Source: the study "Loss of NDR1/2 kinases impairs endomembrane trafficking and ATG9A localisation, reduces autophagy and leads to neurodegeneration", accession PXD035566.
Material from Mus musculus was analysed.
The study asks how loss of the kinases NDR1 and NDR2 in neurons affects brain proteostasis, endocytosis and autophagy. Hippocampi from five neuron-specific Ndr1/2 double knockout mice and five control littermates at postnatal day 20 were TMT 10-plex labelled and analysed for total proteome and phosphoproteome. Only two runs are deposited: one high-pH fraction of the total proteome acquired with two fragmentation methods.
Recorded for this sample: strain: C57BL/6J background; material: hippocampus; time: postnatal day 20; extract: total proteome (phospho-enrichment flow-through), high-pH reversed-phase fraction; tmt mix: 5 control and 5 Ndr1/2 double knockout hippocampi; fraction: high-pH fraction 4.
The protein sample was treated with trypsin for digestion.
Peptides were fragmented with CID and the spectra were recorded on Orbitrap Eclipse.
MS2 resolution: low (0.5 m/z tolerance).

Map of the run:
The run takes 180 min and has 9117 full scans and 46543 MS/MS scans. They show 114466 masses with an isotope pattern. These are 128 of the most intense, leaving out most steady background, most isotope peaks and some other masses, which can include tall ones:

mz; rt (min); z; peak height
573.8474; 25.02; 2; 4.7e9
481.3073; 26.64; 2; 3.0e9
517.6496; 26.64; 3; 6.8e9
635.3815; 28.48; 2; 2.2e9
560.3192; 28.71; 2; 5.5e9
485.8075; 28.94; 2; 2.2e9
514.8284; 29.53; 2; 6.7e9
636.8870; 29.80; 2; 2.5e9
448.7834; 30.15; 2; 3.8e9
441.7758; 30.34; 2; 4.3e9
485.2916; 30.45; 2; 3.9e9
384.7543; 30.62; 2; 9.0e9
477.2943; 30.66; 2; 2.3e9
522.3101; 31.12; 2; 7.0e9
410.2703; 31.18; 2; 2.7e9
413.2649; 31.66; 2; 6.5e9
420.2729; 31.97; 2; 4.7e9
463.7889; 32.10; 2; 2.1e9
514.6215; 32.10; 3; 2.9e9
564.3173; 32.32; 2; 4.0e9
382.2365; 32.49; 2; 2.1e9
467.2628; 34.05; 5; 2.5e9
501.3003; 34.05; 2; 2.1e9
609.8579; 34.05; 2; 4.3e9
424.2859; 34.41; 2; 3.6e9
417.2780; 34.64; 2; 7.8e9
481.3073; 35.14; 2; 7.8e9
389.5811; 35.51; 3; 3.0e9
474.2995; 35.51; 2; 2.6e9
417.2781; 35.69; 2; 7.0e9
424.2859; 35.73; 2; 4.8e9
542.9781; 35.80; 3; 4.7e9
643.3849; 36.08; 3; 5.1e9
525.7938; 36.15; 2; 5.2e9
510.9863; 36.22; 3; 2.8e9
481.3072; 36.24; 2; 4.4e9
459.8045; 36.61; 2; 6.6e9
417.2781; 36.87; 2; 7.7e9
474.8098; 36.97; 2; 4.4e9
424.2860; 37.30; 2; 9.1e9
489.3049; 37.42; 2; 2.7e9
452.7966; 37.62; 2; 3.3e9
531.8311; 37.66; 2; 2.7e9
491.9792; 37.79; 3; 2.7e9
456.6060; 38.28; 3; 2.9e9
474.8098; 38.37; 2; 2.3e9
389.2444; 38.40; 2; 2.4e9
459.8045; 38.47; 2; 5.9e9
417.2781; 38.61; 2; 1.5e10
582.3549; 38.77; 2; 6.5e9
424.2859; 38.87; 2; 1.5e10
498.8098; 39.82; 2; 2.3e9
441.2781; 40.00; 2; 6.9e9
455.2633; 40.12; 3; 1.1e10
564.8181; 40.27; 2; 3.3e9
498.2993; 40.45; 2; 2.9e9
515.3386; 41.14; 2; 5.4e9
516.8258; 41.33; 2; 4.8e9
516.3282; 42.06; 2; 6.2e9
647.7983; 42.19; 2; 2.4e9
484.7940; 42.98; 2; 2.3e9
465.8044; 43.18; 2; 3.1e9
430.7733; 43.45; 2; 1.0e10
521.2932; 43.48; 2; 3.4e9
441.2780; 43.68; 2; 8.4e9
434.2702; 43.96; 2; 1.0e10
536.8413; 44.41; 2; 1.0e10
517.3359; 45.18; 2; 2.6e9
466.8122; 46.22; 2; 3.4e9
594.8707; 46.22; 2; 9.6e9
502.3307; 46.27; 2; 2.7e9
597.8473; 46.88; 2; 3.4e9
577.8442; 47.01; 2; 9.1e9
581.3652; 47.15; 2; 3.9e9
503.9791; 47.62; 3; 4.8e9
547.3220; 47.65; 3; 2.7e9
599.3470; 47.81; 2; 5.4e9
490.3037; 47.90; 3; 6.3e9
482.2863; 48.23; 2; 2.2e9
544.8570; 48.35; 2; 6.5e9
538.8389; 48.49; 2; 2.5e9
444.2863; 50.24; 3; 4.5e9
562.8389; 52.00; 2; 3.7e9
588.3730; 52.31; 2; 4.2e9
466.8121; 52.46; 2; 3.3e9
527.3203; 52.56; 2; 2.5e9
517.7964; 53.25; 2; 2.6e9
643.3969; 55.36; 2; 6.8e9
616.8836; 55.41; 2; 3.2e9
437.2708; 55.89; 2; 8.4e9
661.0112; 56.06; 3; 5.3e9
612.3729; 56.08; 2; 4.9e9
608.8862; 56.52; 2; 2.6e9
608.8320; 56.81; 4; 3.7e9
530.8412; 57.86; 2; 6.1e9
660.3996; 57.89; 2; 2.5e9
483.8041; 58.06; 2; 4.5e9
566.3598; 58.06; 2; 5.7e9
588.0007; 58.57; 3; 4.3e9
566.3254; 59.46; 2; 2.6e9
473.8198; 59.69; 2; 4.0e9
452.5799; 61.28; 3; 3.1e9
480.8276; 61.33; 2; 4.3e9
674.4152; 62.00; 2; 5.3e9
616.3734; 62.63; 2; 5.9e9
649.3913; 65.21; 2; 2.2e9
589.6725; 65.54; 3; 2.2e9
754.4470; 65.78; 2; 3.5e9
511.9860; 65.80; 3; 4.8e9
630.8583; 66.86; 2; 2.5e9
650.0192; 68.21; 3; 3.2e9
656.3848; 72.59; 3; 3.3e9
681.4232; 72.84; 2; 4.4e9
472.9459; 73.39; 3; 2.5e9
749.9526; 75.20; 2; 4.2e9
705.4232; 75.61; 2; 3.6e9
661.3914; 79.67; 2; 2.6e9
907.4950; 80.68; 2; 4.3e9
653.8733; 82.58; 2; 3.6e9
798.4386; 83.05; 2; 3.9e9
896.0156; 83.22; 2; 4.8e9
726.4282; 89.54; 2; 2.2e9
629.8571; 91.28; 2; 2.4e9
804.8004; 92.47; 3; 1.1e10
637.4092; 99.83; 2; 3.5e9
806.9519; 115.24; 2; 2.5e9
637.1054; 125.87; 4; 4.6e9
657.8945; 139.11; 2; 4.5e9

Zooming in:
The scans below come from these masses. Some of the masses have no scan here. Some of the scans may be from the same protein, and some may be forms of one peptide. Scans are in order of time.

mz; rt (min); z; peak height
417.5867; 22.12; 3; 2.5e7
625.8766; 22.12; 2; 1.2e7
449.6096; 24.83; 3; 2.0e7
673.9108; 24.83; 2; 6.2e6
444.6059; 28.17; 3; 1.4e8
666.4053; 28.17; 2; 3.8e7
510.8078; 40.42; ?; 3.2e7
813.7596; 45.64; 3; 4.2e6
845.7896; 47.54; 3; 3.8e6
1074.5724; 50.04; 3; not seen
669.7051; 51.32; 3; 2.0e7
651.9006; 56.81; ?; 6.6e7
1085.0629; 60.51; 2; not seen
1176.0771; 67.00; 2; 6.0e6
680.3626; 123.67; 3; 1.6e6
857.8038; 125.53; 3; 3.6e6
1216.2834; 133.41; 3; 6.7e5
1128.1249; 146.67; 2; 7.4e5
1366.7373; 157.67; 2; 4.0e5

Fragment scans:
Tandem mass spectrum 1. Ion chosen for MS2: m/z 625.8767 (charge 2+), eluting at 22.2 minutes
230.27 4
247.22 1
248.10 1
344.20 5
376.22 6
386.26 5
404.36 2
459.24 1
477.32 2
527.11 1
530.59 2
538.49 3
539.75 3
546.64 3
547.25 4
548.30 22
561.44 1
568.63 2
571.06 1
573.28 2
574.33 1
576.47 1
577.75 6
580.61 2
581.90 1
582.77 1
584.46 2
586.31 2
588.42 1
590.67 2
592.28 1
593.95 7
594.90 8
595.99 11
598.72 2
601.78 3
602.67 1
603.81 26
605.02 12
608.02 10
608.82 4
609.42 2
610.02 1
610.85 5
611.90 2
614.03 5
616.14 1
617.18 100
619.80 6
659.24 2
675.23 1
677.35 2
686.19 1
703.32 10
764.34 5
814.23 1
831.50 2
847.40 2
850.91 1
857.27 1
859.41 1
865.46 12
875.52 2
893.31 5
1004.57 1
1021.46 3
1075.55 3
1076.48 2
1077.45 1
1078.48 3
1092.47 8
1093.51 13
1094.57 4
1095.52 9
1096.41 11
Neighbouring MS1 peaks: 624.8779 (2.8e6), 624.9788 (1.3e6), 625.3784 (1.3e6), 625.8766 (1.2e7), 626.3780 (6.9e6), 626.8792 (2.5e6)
Peaks accounted for: 376.22: y1 | 386.26: b1 | 548.30: y3 | 617.18: p-H2O++ | 703.32: b4 | 764.34: y5 | 865.46: y6 | 875.52: b6
Leading candidate: (tmt)-RTSEATK(tmt) - confident

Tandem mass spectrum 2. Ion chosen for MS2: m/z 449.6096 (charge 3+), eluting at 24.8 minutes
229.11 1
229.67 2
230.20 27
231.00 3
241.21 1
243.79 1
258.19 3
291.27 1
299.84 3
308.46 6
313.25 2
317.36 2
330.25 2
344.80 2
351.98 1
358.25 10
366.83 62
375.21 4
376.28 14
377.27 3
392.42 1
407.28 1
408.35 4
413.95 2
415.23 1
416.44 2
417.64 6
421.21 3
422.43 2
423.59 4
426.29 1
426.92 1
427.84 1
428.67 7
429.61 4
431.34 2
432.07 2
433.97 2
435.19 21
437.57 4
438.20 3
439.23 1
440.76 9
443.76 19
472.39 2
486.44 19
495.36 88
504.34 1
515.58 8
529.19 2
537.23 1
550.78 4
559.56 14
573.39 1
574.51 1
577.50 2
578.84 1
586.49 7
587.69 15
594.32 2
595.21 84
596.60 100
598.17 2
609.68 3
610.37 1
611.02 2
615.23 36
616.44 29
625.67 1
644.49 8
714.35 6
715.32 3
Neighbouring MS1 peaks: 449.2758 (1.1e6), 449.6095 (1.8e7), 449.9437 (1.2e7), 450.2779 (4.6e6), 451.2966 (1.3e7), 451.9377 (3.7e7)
Peaks accounted for: 366.83: y4++ | 376.28: y1 | 377.27: y1 M+1 | 408.35: b5++ | 431.34: y5++ | 443.76: p-H2O+++ | 495.36: y6++ | 615.23: b3 | 714.35: b4 | 715.32: b4 M+1
Leading candidate: (tmt)-QQEVTRK(tmt) - confident

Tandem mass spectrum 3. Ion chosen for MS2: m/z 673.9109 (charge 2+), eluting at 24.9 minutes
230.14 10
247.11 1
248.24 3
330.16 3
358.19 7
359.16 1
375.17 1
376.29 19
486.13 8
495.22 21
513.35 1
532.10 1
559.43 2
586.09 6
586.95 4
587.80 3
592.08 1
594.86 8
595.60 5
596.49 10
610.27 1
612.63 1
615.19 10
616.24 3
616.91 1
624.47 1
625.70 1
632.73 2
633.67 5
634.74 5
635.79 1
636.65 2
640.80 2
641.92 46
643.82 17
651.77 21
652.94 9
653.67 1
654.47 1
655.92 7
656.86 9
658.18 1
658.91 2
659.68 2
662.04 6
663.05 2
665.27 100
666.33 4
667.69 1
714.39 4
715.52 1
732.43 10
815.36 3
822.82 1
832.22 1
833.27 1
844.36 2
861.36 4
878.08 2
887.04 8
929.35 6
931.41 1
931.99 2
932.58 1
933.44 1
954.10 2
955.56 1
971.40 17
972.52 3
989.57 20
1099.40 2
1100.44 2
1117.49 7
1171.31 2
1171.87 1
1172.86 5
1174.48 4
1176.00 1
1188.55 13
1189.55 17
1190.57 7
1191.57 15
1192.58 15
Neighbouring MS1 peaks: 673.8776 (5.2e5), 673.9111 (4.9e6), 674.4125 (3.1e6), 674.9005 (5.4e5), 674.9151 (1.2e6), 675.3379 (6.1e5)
The same neutral mass as scan 2, at another charge and at about the same time. Shared peaks include that scan's b3, y1 and y6++.
Peaks accounted for: 330.16: a1 | 376.29: y1 | 486.13: b2 | 495.22: y6++ | 615.19: b3 | 616.24: b3 M+1 | 665.27: p-H2O++ | 732.43: y4 | 815.36: b5 | 861.36: y5 | 971.40: b6 | 989.57: y6
Leading candidate: (tmt)-QQEVTRK(tmt) - confident

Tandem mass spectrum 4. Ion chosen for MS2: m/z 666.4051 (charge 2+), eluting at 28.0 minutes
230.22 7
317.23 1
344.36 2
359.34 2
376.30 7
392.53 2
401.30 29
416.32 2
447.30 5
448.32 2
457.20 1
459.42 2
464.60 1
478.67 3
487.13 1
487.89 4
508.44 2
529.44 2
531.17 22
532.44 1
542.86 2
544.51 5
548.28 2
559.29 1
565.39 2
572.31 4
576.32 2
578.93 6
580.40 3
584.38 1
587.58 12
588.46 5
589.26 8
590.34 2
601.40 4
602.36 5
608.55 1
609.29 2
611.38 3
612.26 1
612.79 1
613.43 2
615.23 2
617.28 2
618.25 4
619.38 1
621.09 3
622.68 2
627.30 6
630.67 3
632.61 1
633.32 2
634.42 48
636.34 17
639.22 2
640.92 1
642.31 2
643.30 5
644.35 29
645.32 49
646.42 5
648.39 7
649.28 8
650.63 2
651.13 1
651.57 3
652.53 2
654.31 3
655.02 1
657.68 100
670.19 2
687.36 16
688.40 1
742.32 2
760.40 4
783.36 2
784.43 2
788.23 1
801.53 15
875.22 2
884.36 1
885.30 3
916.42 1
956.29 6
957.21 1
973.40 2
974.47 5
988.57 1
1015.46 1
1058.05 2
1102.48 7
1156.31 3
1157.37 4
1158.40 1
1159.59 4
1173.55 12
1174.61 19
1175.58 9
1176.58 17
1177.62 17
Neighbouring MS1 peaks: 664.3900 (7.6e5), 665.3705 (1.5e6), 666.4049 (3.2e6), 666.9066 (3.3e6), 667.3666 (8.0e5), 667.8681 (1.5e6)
Peaks accounted for: 376.30: y1 | 401.30: y5++ | 447.30: y2 | 531.17: b3 | 627.30: y4-H2O | 645.32: y4 | 646.42: y4 M+1 | 657.68: p-H2O++ | 687.36: b4 | 688.40: b4 M+1 | 801.53: y5 | 885.30: b6
Leading candidate: (tmt)-SVDRPTAK(tmt) - fairly confident

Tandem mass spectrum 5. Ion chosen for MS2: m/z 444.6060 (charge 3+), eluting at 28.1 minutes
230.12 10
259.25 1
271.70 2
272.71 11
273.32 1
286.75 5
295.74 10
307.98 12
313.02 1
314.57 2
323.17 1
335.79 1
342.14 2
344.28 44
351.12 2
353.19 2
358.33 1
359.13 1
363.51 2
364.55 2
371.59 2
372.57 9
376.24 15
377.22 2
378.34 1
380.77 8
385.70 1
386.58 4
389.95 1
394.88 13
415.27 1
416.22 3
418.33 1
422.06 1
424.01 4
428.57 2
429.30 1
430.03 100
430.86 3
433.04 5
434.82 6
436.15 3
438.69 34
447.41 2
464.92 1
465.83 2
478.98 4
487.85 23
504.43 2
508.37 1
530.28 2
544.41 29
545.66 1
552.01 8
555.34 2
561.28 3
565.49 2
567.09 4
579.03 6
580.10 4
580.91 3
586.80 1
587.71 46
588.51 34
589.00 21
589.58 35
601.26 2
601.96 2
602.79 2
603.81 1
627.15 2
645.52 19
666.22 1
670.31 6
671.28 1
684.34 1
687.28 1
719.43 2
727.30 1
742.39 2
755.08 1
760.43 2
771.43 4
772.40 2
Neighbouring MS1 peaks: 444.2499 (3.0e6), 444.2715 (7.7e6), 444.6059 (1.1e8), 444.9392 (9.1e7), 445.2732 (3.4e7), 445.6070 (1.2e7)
Peaks accounted for: 272.71: y3++ | 344.28: b4++ | 376.24: y1 | 377.22: y1 M+1 | 380.77: y5++ | 394.88: b5++ | 416.22: b2 | 438.69: p-H2O+++ | 447.41: y2 | 478.98: b7++ | 544.41: y3 | 555.34: b3-NH3 | 645.52: y4
Leading candidate: (tmt)-SVRDTPAK(tmt) - confident

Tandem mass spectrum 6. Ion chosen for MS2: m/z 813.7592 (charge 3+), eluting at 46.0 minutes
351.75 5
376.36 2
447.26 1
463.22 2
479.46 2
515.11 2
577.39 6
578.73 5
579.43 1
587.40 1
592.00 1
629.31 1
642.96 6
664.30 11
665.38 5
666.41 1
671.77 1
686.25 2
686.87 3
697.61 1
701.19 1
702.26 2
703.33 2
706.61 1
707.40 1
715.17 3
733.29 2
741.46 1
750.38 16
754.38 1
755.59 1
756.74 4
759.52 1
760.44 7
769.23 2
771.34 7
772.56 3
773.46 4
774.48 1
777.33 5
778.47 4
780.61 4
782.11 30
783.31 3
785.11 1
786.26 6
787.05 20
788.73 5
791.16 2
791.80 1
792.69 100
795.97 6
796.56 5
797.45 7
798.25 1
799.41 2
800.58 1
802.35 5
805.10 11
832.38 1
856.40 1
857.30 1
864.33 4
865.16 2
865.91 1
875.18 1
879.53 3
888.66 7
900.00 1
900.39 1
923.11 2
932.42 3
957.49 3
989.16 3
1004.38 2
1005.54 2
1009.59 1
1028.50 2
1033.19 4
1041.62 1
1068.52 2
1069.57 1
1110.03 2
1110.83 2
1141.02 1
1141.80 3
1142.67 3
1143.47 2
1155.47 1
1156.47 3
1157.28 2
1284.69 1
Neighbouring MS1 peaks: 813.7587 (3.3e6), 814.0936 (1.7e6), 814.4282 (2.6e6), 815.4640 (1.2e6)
Peaks accounted for: 351.75: b4++ | 463.22: y2 | 577.39: y3 | 664.30: y4 | 665.38: y4 M+1 | 686.25: b11++ | 760.44: y5-NH3 | 797.45: b5-H2O | 864.33: y6 | 865.16: y6 M+1 | 888.66: b15++ | 957.49: b7 | 989.16: b17++ | 1028.50: b8 | 1068.52: y8 | 1069.57: y8 M+1 | 1156.47: b9 | 1157.28: b9 M+1
Leading candidate: (tmt)-NRSDIAAAQQSGM(ox)SLSNSK(tmt) - confident

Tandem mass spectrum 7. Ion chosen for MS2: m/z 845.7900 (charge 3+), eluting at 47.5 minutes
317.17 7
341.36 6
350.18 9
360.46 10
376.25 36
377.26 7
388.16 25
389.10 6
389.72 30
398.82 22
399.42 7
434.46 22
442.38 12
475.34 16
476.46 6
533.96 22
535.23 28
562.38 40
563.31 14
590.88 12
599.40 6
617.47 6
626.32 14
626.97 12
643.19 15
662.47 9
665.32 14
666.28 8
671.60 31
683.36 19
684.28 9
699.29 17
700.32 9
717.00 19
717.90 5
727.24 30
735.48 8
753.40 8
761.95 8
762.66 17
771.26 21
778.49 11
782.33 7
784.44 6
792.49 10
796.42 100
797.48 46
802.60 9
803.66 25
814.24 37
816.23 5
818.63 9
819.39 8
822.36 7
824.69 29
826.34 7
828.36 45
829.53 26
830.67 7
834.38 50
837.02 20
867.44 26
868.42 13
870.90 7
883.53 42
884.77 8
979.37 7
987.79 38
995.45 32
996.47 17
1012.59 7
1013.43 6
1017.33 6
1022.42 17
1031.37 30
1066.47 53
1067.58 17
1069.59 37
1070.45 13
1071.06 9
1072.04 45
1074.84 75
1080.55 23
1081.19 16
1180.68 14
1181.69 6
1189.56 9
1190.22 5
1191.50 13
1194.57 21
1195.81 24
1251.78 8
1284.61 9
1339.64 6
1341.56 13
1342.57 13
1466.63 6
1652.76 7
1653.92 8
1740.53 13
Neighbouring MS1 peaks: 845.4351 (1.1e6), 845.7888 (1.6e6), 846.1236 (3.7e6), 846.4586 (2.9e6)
Peaks accounted for: 317.17: b1 | 350.18: y4++ | 376.25: y1 | 377.26: y1 M+1 | 388.16: b2 | 389.10: b2 M+1 | 398.82: y5++ or b6++ | 442.38: y6++ | 475.34: y2 | 476.46: y2 M+1 | 535.23: y8++ | 562.38: y3 | 563.31: y3 M+1 | 599.40: y9++ | 617.47: b11-H2O++ | 626.32: b11++ | 643.19: y10++ | 662.47: y11-H2O++ | 665.32: b5-H2O | 671.60: y11++ | 683.36: b5 | 684.28: b5 M+1 | 699.29: y4 | 700.32: y4 M+1 | 717.00: y19+++ | 735.48: y12++ | 753.40: b14-H2O++ | 771.26: y13++ | 778.49: b6-H2O or y5-H2O | 796.42: y5 or b6 | 867.44: b7 | 868.42: b7 M+1 | 883.53: y6 | 987.79: b18++ | 995.45: b8 | 996.47: b8 M+1 | 1012.59: y7 | 1013.43: y7 M+1 | 1022.42: b19-NH3++ or b19-H2O++ | 1031.37: b19++ | 1066.47: b9 | 1067.58: b9 M+1 | 1069.59: y8 | 1070.45: y8 M+1 | 1074.84: y19++ | 1080.55: b20++ | 1194.57: b10 | 1251.78: b11 | 1284.61: y10 | 1341.56: y11 | 1342.57: y11 M+1 | 1466.63: b13 | 1652.76: b15 | 1653.92: b15 M+1
Leading candidate: (tmt)-SAPPTLAQAQGSQGESPHSVK(tmt) - confident

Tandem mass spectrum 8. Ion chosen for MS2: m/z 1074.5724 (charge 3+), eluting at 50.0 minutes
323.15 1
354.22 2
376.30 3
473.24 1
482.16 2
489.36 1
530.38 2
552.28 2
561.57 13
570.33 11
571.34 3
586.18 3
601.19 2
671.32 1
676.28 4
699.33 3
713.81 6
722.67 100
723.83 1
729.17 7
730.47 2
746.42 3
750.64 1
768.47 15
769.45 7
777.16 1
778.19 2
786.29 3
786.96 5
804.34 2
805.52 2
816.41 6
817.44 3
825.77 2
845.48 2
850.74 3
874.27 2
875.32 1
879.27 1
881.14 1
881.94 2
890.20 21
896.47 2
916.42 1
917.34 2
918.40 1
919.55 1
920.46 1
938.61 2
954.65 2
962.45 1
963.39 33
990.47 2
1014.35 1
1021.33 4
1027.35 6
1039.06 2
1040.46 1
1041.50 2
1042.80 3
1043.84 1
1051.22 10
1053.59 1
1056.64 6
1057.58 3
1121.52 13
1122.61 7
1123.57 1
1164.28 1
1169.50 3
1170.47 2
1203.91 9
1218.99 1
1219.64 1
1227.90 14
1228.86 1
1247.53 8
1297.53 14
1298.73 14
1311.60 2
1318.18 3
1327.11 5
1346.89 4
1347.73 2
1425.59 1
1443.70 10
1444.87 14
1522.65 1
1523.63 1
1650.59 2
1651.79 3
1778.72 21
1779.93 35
Peaks accounted for: 376.30: y1 | 530.38: b4 | 561.57: y8++ | 570.33: y3 | 571.34: y3 M+1 | 722.67: y11++ | 729.17: b6 | 768.47: y5 | 769.45: y5 M+1 | 786.29: y12++ | 816.41: b7 | 817.44: b7 M+1 | 850.74: y13++ | 890.20: b15++ | 896.47: y6 | 938.61: b16++ | 963.39: y15++ | 1041.50: b9 | 1051.22: b18++ | 1121.52: y8 | 1122.61: y8 M+1 | 1169.50: b10 | 1170.47: b10 M+1 | 1203.91: y19++ | 1227.90: b21++ | 1297.53: b11 | 1298.73: b11 M+1 | 1443.70: y11 | 1778.72: b15
Leading candidate: (tmt)-GSGVAQSPQQQPQQQPPQPQQPTPPK(tmt) - confident

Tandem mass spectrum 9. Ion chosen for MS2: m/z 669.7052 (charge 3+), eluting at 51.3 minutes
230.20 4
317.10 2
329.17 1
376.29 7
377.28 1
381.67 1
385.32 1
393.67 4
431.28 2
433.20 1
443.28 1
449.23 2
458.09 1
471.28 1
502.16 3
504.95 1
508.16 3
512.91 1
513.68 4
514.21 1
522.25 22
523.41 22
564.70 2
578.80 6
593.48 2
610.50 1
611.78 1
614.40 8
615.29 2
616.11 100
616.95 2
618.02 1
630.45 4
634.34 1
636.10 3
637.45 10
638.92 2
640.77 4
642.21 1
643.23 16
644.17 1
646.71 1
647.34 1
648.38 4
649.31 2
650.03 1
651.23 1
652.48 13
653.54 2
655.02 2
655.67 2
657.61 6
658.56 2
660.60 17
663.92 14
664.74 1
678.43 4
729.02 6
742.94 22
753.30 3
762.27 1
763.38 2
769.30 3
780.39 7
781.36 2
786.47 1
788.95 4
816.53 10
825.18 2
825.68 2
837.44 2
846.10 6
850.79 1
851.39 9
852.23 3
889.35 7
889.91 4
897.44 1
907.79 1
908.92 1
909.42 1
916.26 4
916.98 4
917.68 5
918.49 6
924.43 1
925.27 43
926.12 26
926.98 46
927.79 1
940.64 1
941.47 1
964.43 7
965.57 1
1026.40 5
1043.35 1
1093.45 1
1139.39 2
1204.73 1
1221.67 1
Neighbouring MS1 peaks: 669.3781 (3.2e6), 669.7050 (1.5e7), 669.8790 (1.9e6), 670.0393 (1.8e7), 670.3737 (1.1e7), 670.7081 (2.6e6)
Peaks accounted for: 376.29: y1 | 377.28: y1 M+1 | 393.67: b5++ | 502.16: b3 | 522.25: b7++ | 523.41: y2 | 578.80: b8++ | 614.40: b9++ | 630.45: b4 | 652.48: y3 | 653.54: y3 M+1 | 663.92: p-H2O+++ | 678.43: b10++ | 742.94: b11++ | 763.38: y4-NH3 | 769.30: b5-NH3 | 780.39: y4 | 781.36: y4 M+1 | 788.95: y11++ | 816.53: b12++ | 846.10: y12++ | 851.39: y5 | 852.23: y5 M+1 | 964.43: y6 | 965.57: y6 M+1
Leading candidate: (tmt)-SNAQRQEIAQEFK(tmt) - confident

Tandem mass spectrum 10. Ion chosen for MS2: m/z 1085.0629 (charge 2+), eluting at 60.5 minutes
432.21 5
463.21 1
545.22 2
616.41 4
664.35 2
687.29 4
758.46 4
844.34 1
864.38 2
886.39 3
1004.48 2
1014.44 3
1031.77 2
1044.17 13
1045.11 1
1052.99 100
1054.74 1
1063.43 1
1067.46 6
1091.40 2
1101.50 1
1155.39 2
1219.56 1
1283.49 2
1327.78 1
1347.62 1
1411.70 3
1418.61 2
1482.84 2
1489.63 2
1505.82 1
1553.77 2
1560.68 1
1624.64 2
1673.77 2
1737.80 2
Relative to scan 6, this peptide measures about 270.14 Da lighter. The peaks in common include that scan's y2, y4 and y6. Shifted by that mass: scan 6's b7 to 687.29 (b5 here), b8 to 758.46 (b6 here), b9 to 886.39 (b7 here).
Peaks accounted for: 432.21: b2 | 463.21: y2 | 616.41: b4 | 664.35: y4 | 687.29: b5 | 758.46: b6 | 864.38: y6 | 886.39: b7 | 1014.44: b8 | 1101.50: b9 | 1155.39: y9 | 1411.70: y11 | 1482.84: y12 | 1553.77: y13 | 1737.80: y15
Leading candidate: (tmt)-SDIAAAQQSGM(ox)SLSNSK(tmt) - confident

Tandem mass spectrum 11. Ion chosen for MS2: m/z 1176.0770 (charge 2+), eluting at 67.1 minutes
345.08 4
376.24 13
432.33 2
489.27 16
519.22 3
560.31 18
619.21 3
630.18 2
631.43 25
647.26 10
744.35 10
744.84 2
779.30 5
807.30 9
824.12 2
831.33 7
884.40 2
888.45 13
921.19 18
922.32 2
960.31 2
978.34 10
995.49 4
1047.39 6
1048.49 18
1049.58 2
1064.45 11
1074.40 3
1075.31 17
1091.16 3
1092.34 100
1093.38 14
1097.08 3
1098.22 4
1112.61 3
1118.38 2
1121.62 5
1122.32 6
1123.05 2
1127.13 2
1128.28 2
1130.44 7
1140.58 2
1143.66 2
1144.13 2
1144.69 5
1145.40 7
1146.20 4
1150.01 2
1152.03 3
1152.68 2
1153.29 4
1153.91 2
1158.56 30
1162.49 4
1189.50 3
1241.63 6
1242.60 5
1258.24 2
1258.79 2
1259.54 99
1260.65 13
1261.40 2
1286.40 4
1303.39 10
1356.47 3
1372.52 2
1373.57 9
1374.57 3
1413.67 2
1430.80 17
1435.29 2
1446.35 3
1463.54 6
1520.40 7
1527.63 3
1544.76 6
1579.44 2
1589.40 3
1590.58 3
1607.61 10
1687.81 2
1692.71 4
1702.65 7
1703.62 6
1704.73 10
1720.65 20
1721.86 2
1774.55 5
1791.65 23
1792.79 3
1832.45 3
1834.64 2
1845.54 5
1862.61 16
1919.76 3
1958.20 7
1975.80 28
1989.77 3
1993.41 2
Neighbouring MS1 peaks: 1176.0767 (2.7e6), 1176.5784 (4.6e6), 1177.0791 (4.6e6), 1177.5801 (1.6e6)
Peaks accounted for: 345.08: b1 | 376.24: y1 | 489.27: y2 | 519.22: b3 | 560.31: y3 | 619.21: a4 | 630.18: b4-NH3 | 631.43: y4 | 647.26: b4 | 744.35: y5 | 779.30: a5 | 807.30: b5 | 831.33: y6 | 888.45: y7 | 921.19: b6 | 922.32: b6 M+1 | 960.31: b7-H2O | 978.34: b7 | 1048.49: y8 | 1049.58: y8 M+1 | 1064.45: a8 | 1074.40: b8-H2O | 1075.31: b8-NH3 | 1092.34: b8 | 1093.38: b8 M+1 | 1144.69: y9-H2O | 1162.49: y9 | 1189.50: b9 | 1241.63: y10-H2O | 1259.54: y10 | 1260.65: y10 M+1 | 1286.40: b10-NH3 | 1303.39: b10 | 1373.57: y11 | 1374.57: y11 M+1 | 1413.67: y12-NH3 | 1430.80: y12 | 1463.54: b11 | 1520.40: b12 | 1527.63: y13-NH3 | 1544.76: y13 | 1607.61: b13 | 1687.81: y14-NH3 | 1692.71: a14 | 1702.65: b14-H2O | 1704.73: y14 | 1720.65: b14 | 1774.55: b15-NH3 | 1791.65: b15 | 1792.79: b15 M+1 | 1862.61: b16 | 1919.76: y16 | 1975.80: b17 | 1989.77: y17-NH3
Leading candidate: (tmt)-DSSQC(cam)NGNPNC(cam)GSIAALK(tmt) - confident

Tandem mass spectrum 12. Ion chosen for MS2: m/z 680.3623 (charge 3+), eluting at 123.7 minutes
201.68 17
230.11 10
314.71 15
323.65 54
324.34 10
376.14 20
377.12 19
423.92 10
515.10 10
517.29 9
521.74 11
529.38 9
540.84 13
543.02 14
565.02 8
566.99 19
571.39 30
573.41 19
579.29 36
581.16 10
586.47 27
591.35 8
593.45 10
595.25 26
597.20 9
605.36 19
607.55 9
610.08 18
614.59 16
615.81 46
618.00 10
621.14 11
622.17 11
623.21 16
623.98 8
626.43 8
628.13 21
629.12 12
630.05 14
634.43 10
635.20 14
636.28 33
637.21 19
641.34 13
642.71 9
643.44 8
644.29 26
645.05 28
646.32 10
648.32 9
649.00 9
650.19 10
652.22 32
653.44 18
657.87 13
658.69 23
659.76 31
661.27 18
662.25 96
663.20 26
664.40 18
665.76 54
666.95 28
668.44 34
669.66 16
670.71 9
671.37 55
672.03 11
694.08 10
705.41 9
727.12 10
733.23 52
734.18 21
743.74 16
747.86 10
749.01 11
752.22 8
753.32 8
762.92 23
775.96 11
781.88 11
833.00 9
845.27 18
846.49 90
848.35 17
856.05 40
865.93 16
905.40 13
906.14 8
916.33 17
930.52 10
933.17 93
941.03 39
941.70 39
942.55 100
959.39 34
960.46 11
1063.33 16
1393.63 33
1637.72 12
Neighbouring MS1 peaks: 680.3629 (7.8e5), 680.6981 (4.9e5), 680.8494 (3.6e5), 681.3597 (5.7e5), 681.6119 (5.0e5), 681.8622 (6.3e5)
Peaks accounted for: 201.68: y3++ | 323.65: y5++ | 515.10: b3 | 517.29: y4 | 540.84: y9++ | 597.20: y10++ | 628.13: y5-H2O | 646.32: y5 | 727.12: y12++ | 733.23: b5 | 734.18: b5 M+1 | 762.92: y13++ | 845.27: y7-NH3 | 846.49: b6 | 856.05: y15++ | 933.17: y8 or b15++ | 959.39: b7 | 960.46: b7 M+1 | 1393.63: b11 | 1637.72: b13
Leading candidate: (tmt)-VGEAFIIFATDEDARR - confident

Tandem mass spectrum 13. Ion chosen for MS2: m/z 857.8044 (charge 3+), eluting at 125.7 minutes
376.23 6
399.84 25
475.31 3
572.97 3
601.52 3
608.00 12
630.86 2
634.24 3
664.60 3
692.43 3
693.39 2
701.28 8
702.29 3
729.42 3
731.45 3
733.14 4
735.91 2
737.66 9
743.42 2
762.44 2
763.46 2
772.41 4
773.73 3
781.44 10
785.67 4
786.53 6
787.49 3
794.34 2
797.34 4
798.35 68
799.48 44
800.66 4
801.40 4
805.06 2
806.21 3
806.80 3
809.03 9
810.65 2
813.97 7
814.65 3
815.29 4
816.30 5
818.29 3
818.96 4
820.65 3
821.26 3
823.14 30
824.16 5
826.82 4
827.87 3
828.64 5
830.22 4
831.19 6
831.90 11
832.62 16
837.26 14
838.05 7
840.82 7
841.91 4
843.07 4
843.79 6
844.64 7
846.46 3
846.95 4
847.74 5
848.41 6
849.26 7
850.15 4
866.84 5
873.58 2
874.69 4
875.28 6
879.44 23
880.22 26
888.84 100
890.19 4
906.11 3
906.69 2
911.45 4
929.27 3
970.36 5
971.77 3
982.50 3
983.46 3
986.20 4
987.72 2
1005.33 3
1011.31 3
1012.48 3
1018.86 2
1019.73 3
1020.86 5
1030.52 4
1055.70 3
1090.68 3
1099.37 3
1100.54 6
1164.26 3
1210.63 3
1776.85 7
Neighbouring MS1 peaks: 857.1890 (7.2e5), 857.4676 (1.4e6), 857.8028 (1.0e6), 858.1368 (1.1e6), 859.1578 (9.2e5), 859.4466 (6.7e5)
Peaks accounted for: none
Leading candidate: none found

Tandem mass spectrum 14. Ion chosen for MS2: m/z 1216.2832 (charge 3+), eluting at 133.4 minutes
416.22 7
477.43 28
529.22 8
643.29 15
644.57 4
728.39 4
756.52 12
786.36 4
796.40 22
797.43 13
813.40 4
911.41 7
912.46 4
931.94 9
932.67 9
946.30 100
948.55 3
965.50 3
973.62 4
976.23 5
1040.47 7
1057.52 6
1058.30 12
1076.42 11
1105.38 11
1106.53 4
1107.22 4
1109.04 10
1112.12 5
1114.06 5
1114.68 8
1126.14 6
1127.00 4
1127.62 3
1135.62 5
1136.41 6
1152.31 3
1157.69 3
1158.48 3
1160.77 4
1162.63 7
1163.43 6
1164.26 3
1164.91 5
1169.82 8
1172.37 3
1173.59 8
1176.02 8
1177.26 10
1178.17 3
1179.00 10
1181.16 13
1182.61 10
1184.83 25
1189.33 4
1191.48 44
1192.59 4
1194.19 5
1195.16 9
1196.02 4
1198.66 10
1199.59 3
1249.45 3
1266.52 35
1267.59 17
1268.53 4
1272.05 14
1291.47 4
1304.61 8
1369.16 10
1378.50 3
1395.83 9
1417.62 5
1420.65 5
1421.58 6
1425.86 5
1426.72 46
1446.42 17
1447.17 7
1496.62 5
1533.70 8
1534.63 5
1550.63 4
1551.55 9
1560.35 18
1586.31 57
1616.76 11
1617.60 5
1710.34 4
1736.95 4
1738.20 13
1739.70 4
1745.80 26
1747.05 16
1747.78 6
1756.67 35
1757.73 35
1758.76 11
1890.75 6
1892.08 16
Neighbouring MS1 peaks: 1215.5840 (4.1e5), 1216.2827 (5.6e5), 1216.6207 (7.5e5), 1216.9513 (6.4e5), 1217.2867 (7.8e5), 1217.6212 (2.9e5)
Peaks accounted for: 416.22: b1 | 477.43: y2 | 529.22: b2 | 643.29: b3 | 756.52: b4 | 796.40: y5 | 797.43: y5 M+1 | 813.40: b5 | 911.41: y6 | 912.46: y6 M+1 | 946.30: b12++ | 1040.47: y7 | 1057.52: y14++ | 1076.42: b14++ | 1105.38: b7 | 1106.53: b7 M+1 | 1114.06: y15++ | 1162.63: b8 | 1163.43: b8 M+1 | 1179.00: y16++ | 1182.61: b16-NH3++ or b16-H2O++ | 1191.48: b16++ | 1266.52: y9 | 1267.59: y9 M+1 | 1272.05: y18++ | 1291.47: b9 | 1369.16: b19++ | 1378.50: y10-NH3 | 1420.65: b10 | 1446.42: y21++ | 1496.62: y11 | 1533.70: b11 | 1534.63: b11 M+1 | 1616.76: y24++ | 1756.67: y13 | 1757.73: y13 M+1
Leading candidate: (tmt)-WINIGYEGEELK(tmt)PYTEPEEDFGDTK(tmt) - confident

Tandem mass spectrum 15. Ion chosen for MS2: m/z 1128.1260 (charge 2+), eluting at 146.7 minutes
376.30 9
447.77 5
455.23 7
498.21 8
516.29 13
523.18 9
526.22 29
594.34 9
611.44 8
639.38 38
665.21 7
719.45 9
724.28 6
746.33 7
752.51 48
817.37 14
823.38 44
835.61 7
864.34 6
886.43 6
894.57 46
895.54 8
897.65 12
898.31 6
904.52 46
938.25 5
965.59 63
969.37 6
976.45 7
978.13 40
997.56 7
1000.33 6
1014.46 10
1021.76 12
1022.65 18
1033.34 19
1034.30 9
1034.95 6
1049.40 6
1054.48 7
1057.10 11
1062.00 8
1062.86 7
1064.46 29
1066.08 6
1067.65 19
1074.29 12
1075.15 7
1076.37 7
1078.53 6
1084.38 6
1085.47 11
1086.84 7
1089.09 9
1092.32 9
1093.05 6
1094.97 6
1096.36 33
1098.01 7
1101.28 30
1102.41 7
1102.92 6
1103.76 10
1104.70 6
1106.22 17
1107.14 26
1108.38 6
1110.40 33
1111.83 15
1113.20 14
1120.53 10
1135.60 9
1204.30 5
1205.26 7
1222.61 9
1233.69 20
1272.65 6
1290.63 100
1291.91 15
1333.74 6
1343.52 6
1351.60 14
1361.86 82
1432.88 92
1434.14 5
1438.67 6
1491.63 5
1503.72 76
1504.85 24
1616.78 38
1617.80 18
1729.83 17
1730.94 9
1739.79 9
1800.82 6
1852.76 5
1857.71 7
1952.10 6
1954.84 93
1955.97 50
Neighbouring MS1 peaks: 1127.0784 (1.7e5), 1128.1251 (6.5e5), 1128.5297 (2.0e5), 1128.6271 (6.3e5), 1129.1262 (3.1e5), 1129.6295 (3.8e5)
Peaks accounted for: 455.23: b3 | 498.21: a4 or y4-H2O | 516.29: y4 | 526.22: b4 | 611.44: a5 | 639.38: b5 | 746.33: y6 | 752.51: b6 | 817.37: y7 | 823.38: b7 | 886.43: y8-H2O | 894.57: b8 | 895.54: b8 M+1 | 904.52: y8 | 965.59: b9 | 978.13: y20++ | 1022.65: b10 | 1033.34: y9 | 1034.30: y9 M+1 | 1120.53: y10 | 1135.60: b11 | 1222.61: b12 | 1233.69: y11 | 1272.65: y12-H2O | 1290.63: y12 | 1333.74: b13-H2O | 1343.52: y13-H2O | 1351.60: b13 | 1361.86: y13 | 1432.88: y14 | 1438.67: b14 | 1503.72: y15 | 1504.85: y15 M+1 | 1616.78: y16 | 1617.80: y16 M+1 | 1729.83: y17 | 1730.94: y17 M+1 | 1739.79: b17 | 1800.82: y18 | 1952.10: b19 | 1954.84: y20 | 1955.97: y20 M+1
Leading candidate: (tmt)-APGALLAAAGLSESATEIVER - confident

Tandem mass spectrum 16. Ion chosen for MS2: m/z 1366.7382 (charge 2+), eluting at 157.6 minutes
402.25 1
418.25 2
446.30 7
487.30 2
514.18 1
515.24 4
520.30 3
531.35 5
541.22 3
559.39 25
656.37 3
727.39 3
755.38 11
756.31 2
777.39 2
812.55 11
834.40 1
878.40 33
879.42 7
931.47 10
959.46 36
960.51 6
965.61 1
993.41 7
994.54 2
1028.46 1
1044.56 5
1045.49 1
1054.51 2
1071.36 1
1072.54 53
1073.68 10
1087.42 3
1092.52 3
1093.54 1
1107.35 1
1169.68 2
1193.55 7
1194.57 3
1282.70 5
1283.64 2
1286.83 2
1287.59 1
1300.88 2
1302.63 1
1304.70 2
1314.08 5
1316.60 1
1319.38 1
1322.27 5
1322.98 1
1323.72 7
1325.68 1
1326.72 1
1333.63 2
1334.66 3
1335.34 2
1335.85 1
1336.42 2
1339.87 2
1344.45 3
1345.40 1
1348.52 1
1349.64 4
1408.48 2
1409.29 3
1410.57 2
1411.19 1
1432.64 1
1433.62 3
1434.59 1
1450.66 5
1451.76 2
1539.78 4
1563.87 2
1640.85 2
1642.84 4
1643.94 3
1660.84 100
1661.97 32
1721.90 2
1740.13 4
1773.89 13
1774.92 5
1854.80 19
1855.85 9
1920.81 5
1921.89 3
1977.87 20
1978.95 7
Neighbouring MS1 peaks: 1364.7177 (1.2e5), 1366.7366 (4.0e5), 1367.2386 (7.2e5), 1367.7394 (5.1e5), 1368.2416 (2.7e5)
Peaks accounted for: 418.25: a2 | 446.30: b2 | 520.30: y4 | 531.35: a3 | 541.22: b3-H2O | 559.39: b3 | 656.37: b4 | 727.39: a5 | 755.38: b5 | 756.31: b5 M+1 | 777.39: y6 | 812.55: b6 | 878.40: y7 | 879.42: y7 M+1 | 931.47: a7 | 959.46: b7 | 960.51: b7 M+1 | 993.41: y8 | 994.54: y8 M+1 | 1044.56: a8 | 1072.54: b8 | 1073.68: b8 M+1 | 1087.42: y19++ | 1092.52: y9 | 1093.54: y9 M+1 | 1193.55: y10 | 1282.70: b10 | 1283.64: b10 M+1 | 1433.62: y12-NH3 | 1434.59: y12-NH3 M+1 | 1450.66: y12 | 1451.76: y12 M+1 | 1539.78: b12 | 1563.87: y13 | 1640.85: b13 | 1642.84: y14-H2O | 1643.94: y14-H2O M+1 | 1660.84: y14 | 1661.97: y14 M+1 | 1773.89: y15 | 1774.92: y15 M+1 | 1854.80: b15 | 1855.85: b15 M+1 | 1920.81: y16 | 1921.89: y16 M+1 | 1977.87: y17 | 1978.95: y17 M+1
Leading candidate: (tmt)-DTLPVGFIPIQETVDTQEVVFR - confident

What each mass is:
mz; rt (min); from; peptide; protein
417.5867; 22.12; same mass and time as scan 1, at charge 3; (tmt)-RTSEATK(tmt); Arcn1
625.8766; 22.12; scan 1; (tmt)-RTSEATK(tmt); Arcn1
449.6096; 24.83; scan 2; (tmt)-QQEVTRK(tmt); Ndel1
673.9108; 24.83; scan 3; (tmt)-QQEVTRK(tmt); Ndel1
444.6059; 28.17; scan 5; (tmt)-SVRDTPAK(tmt); Npm1
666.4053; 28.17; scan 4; (tmt)-SVDRPTAK(tmt); -
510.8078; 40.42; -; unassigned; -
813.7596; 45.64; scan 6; (tmt)-NRSDIAAAQQSGM(ox)SLSNSK(tmt); Septin8
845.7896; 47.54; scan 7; (tmt)-SAPPTLAQAQGSQGESPHSVK(tmt); Btbd8
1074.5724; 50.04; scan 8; (tmt)-GSGVAQSPQQQPQQQPPQPQQPTPPK(tmt); Pacs1
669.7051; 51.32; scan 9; (tmt)-SNAQRQEIAQEFK(tmt); Anxa5
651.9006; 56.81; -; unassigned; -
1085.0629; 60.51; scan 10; (tmt)-SDIAAAQQSGM(ox)SLSNSK(tmt); Septin8
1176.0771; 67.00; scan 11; (tmt)-DSSQC(cam)NGNPNC(cam)GSIAALK(tmt); Btbd8
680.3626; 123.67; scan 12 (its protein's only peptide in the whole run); (tmt)-VGEAFIIFATDEDARR; Rbm12b1 (or a close relative) (rests on one peptide)
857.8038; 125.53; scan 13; unassigned; -
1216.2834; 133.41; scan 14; (tmt)-WINIGYEGEELK(tmt)PYTEPEEDFGDTK(tmt); Mark4
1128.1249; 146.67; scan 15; (tmt)-APGALLAAAGLSESATEIVER; Vps51
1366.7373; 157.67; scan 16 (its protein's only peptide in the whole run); (tmt)-DTLPVGFIPIQETVDTQEVVFR; Mvb12b (rests on one peptide)

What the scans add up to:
- Scans 6 and 10: 2 peptides of Septin 8 (Septin8, B1AQZ0). These scans cover residues 429-447 of its 484 residues.
- Scans 7 and 11: 2 peptides of BTB/POZ domain-containing protein 8 (Btbd8, D3YUB6). These scans cover residues 837-857 and 1038-1055 of its 1751 residues.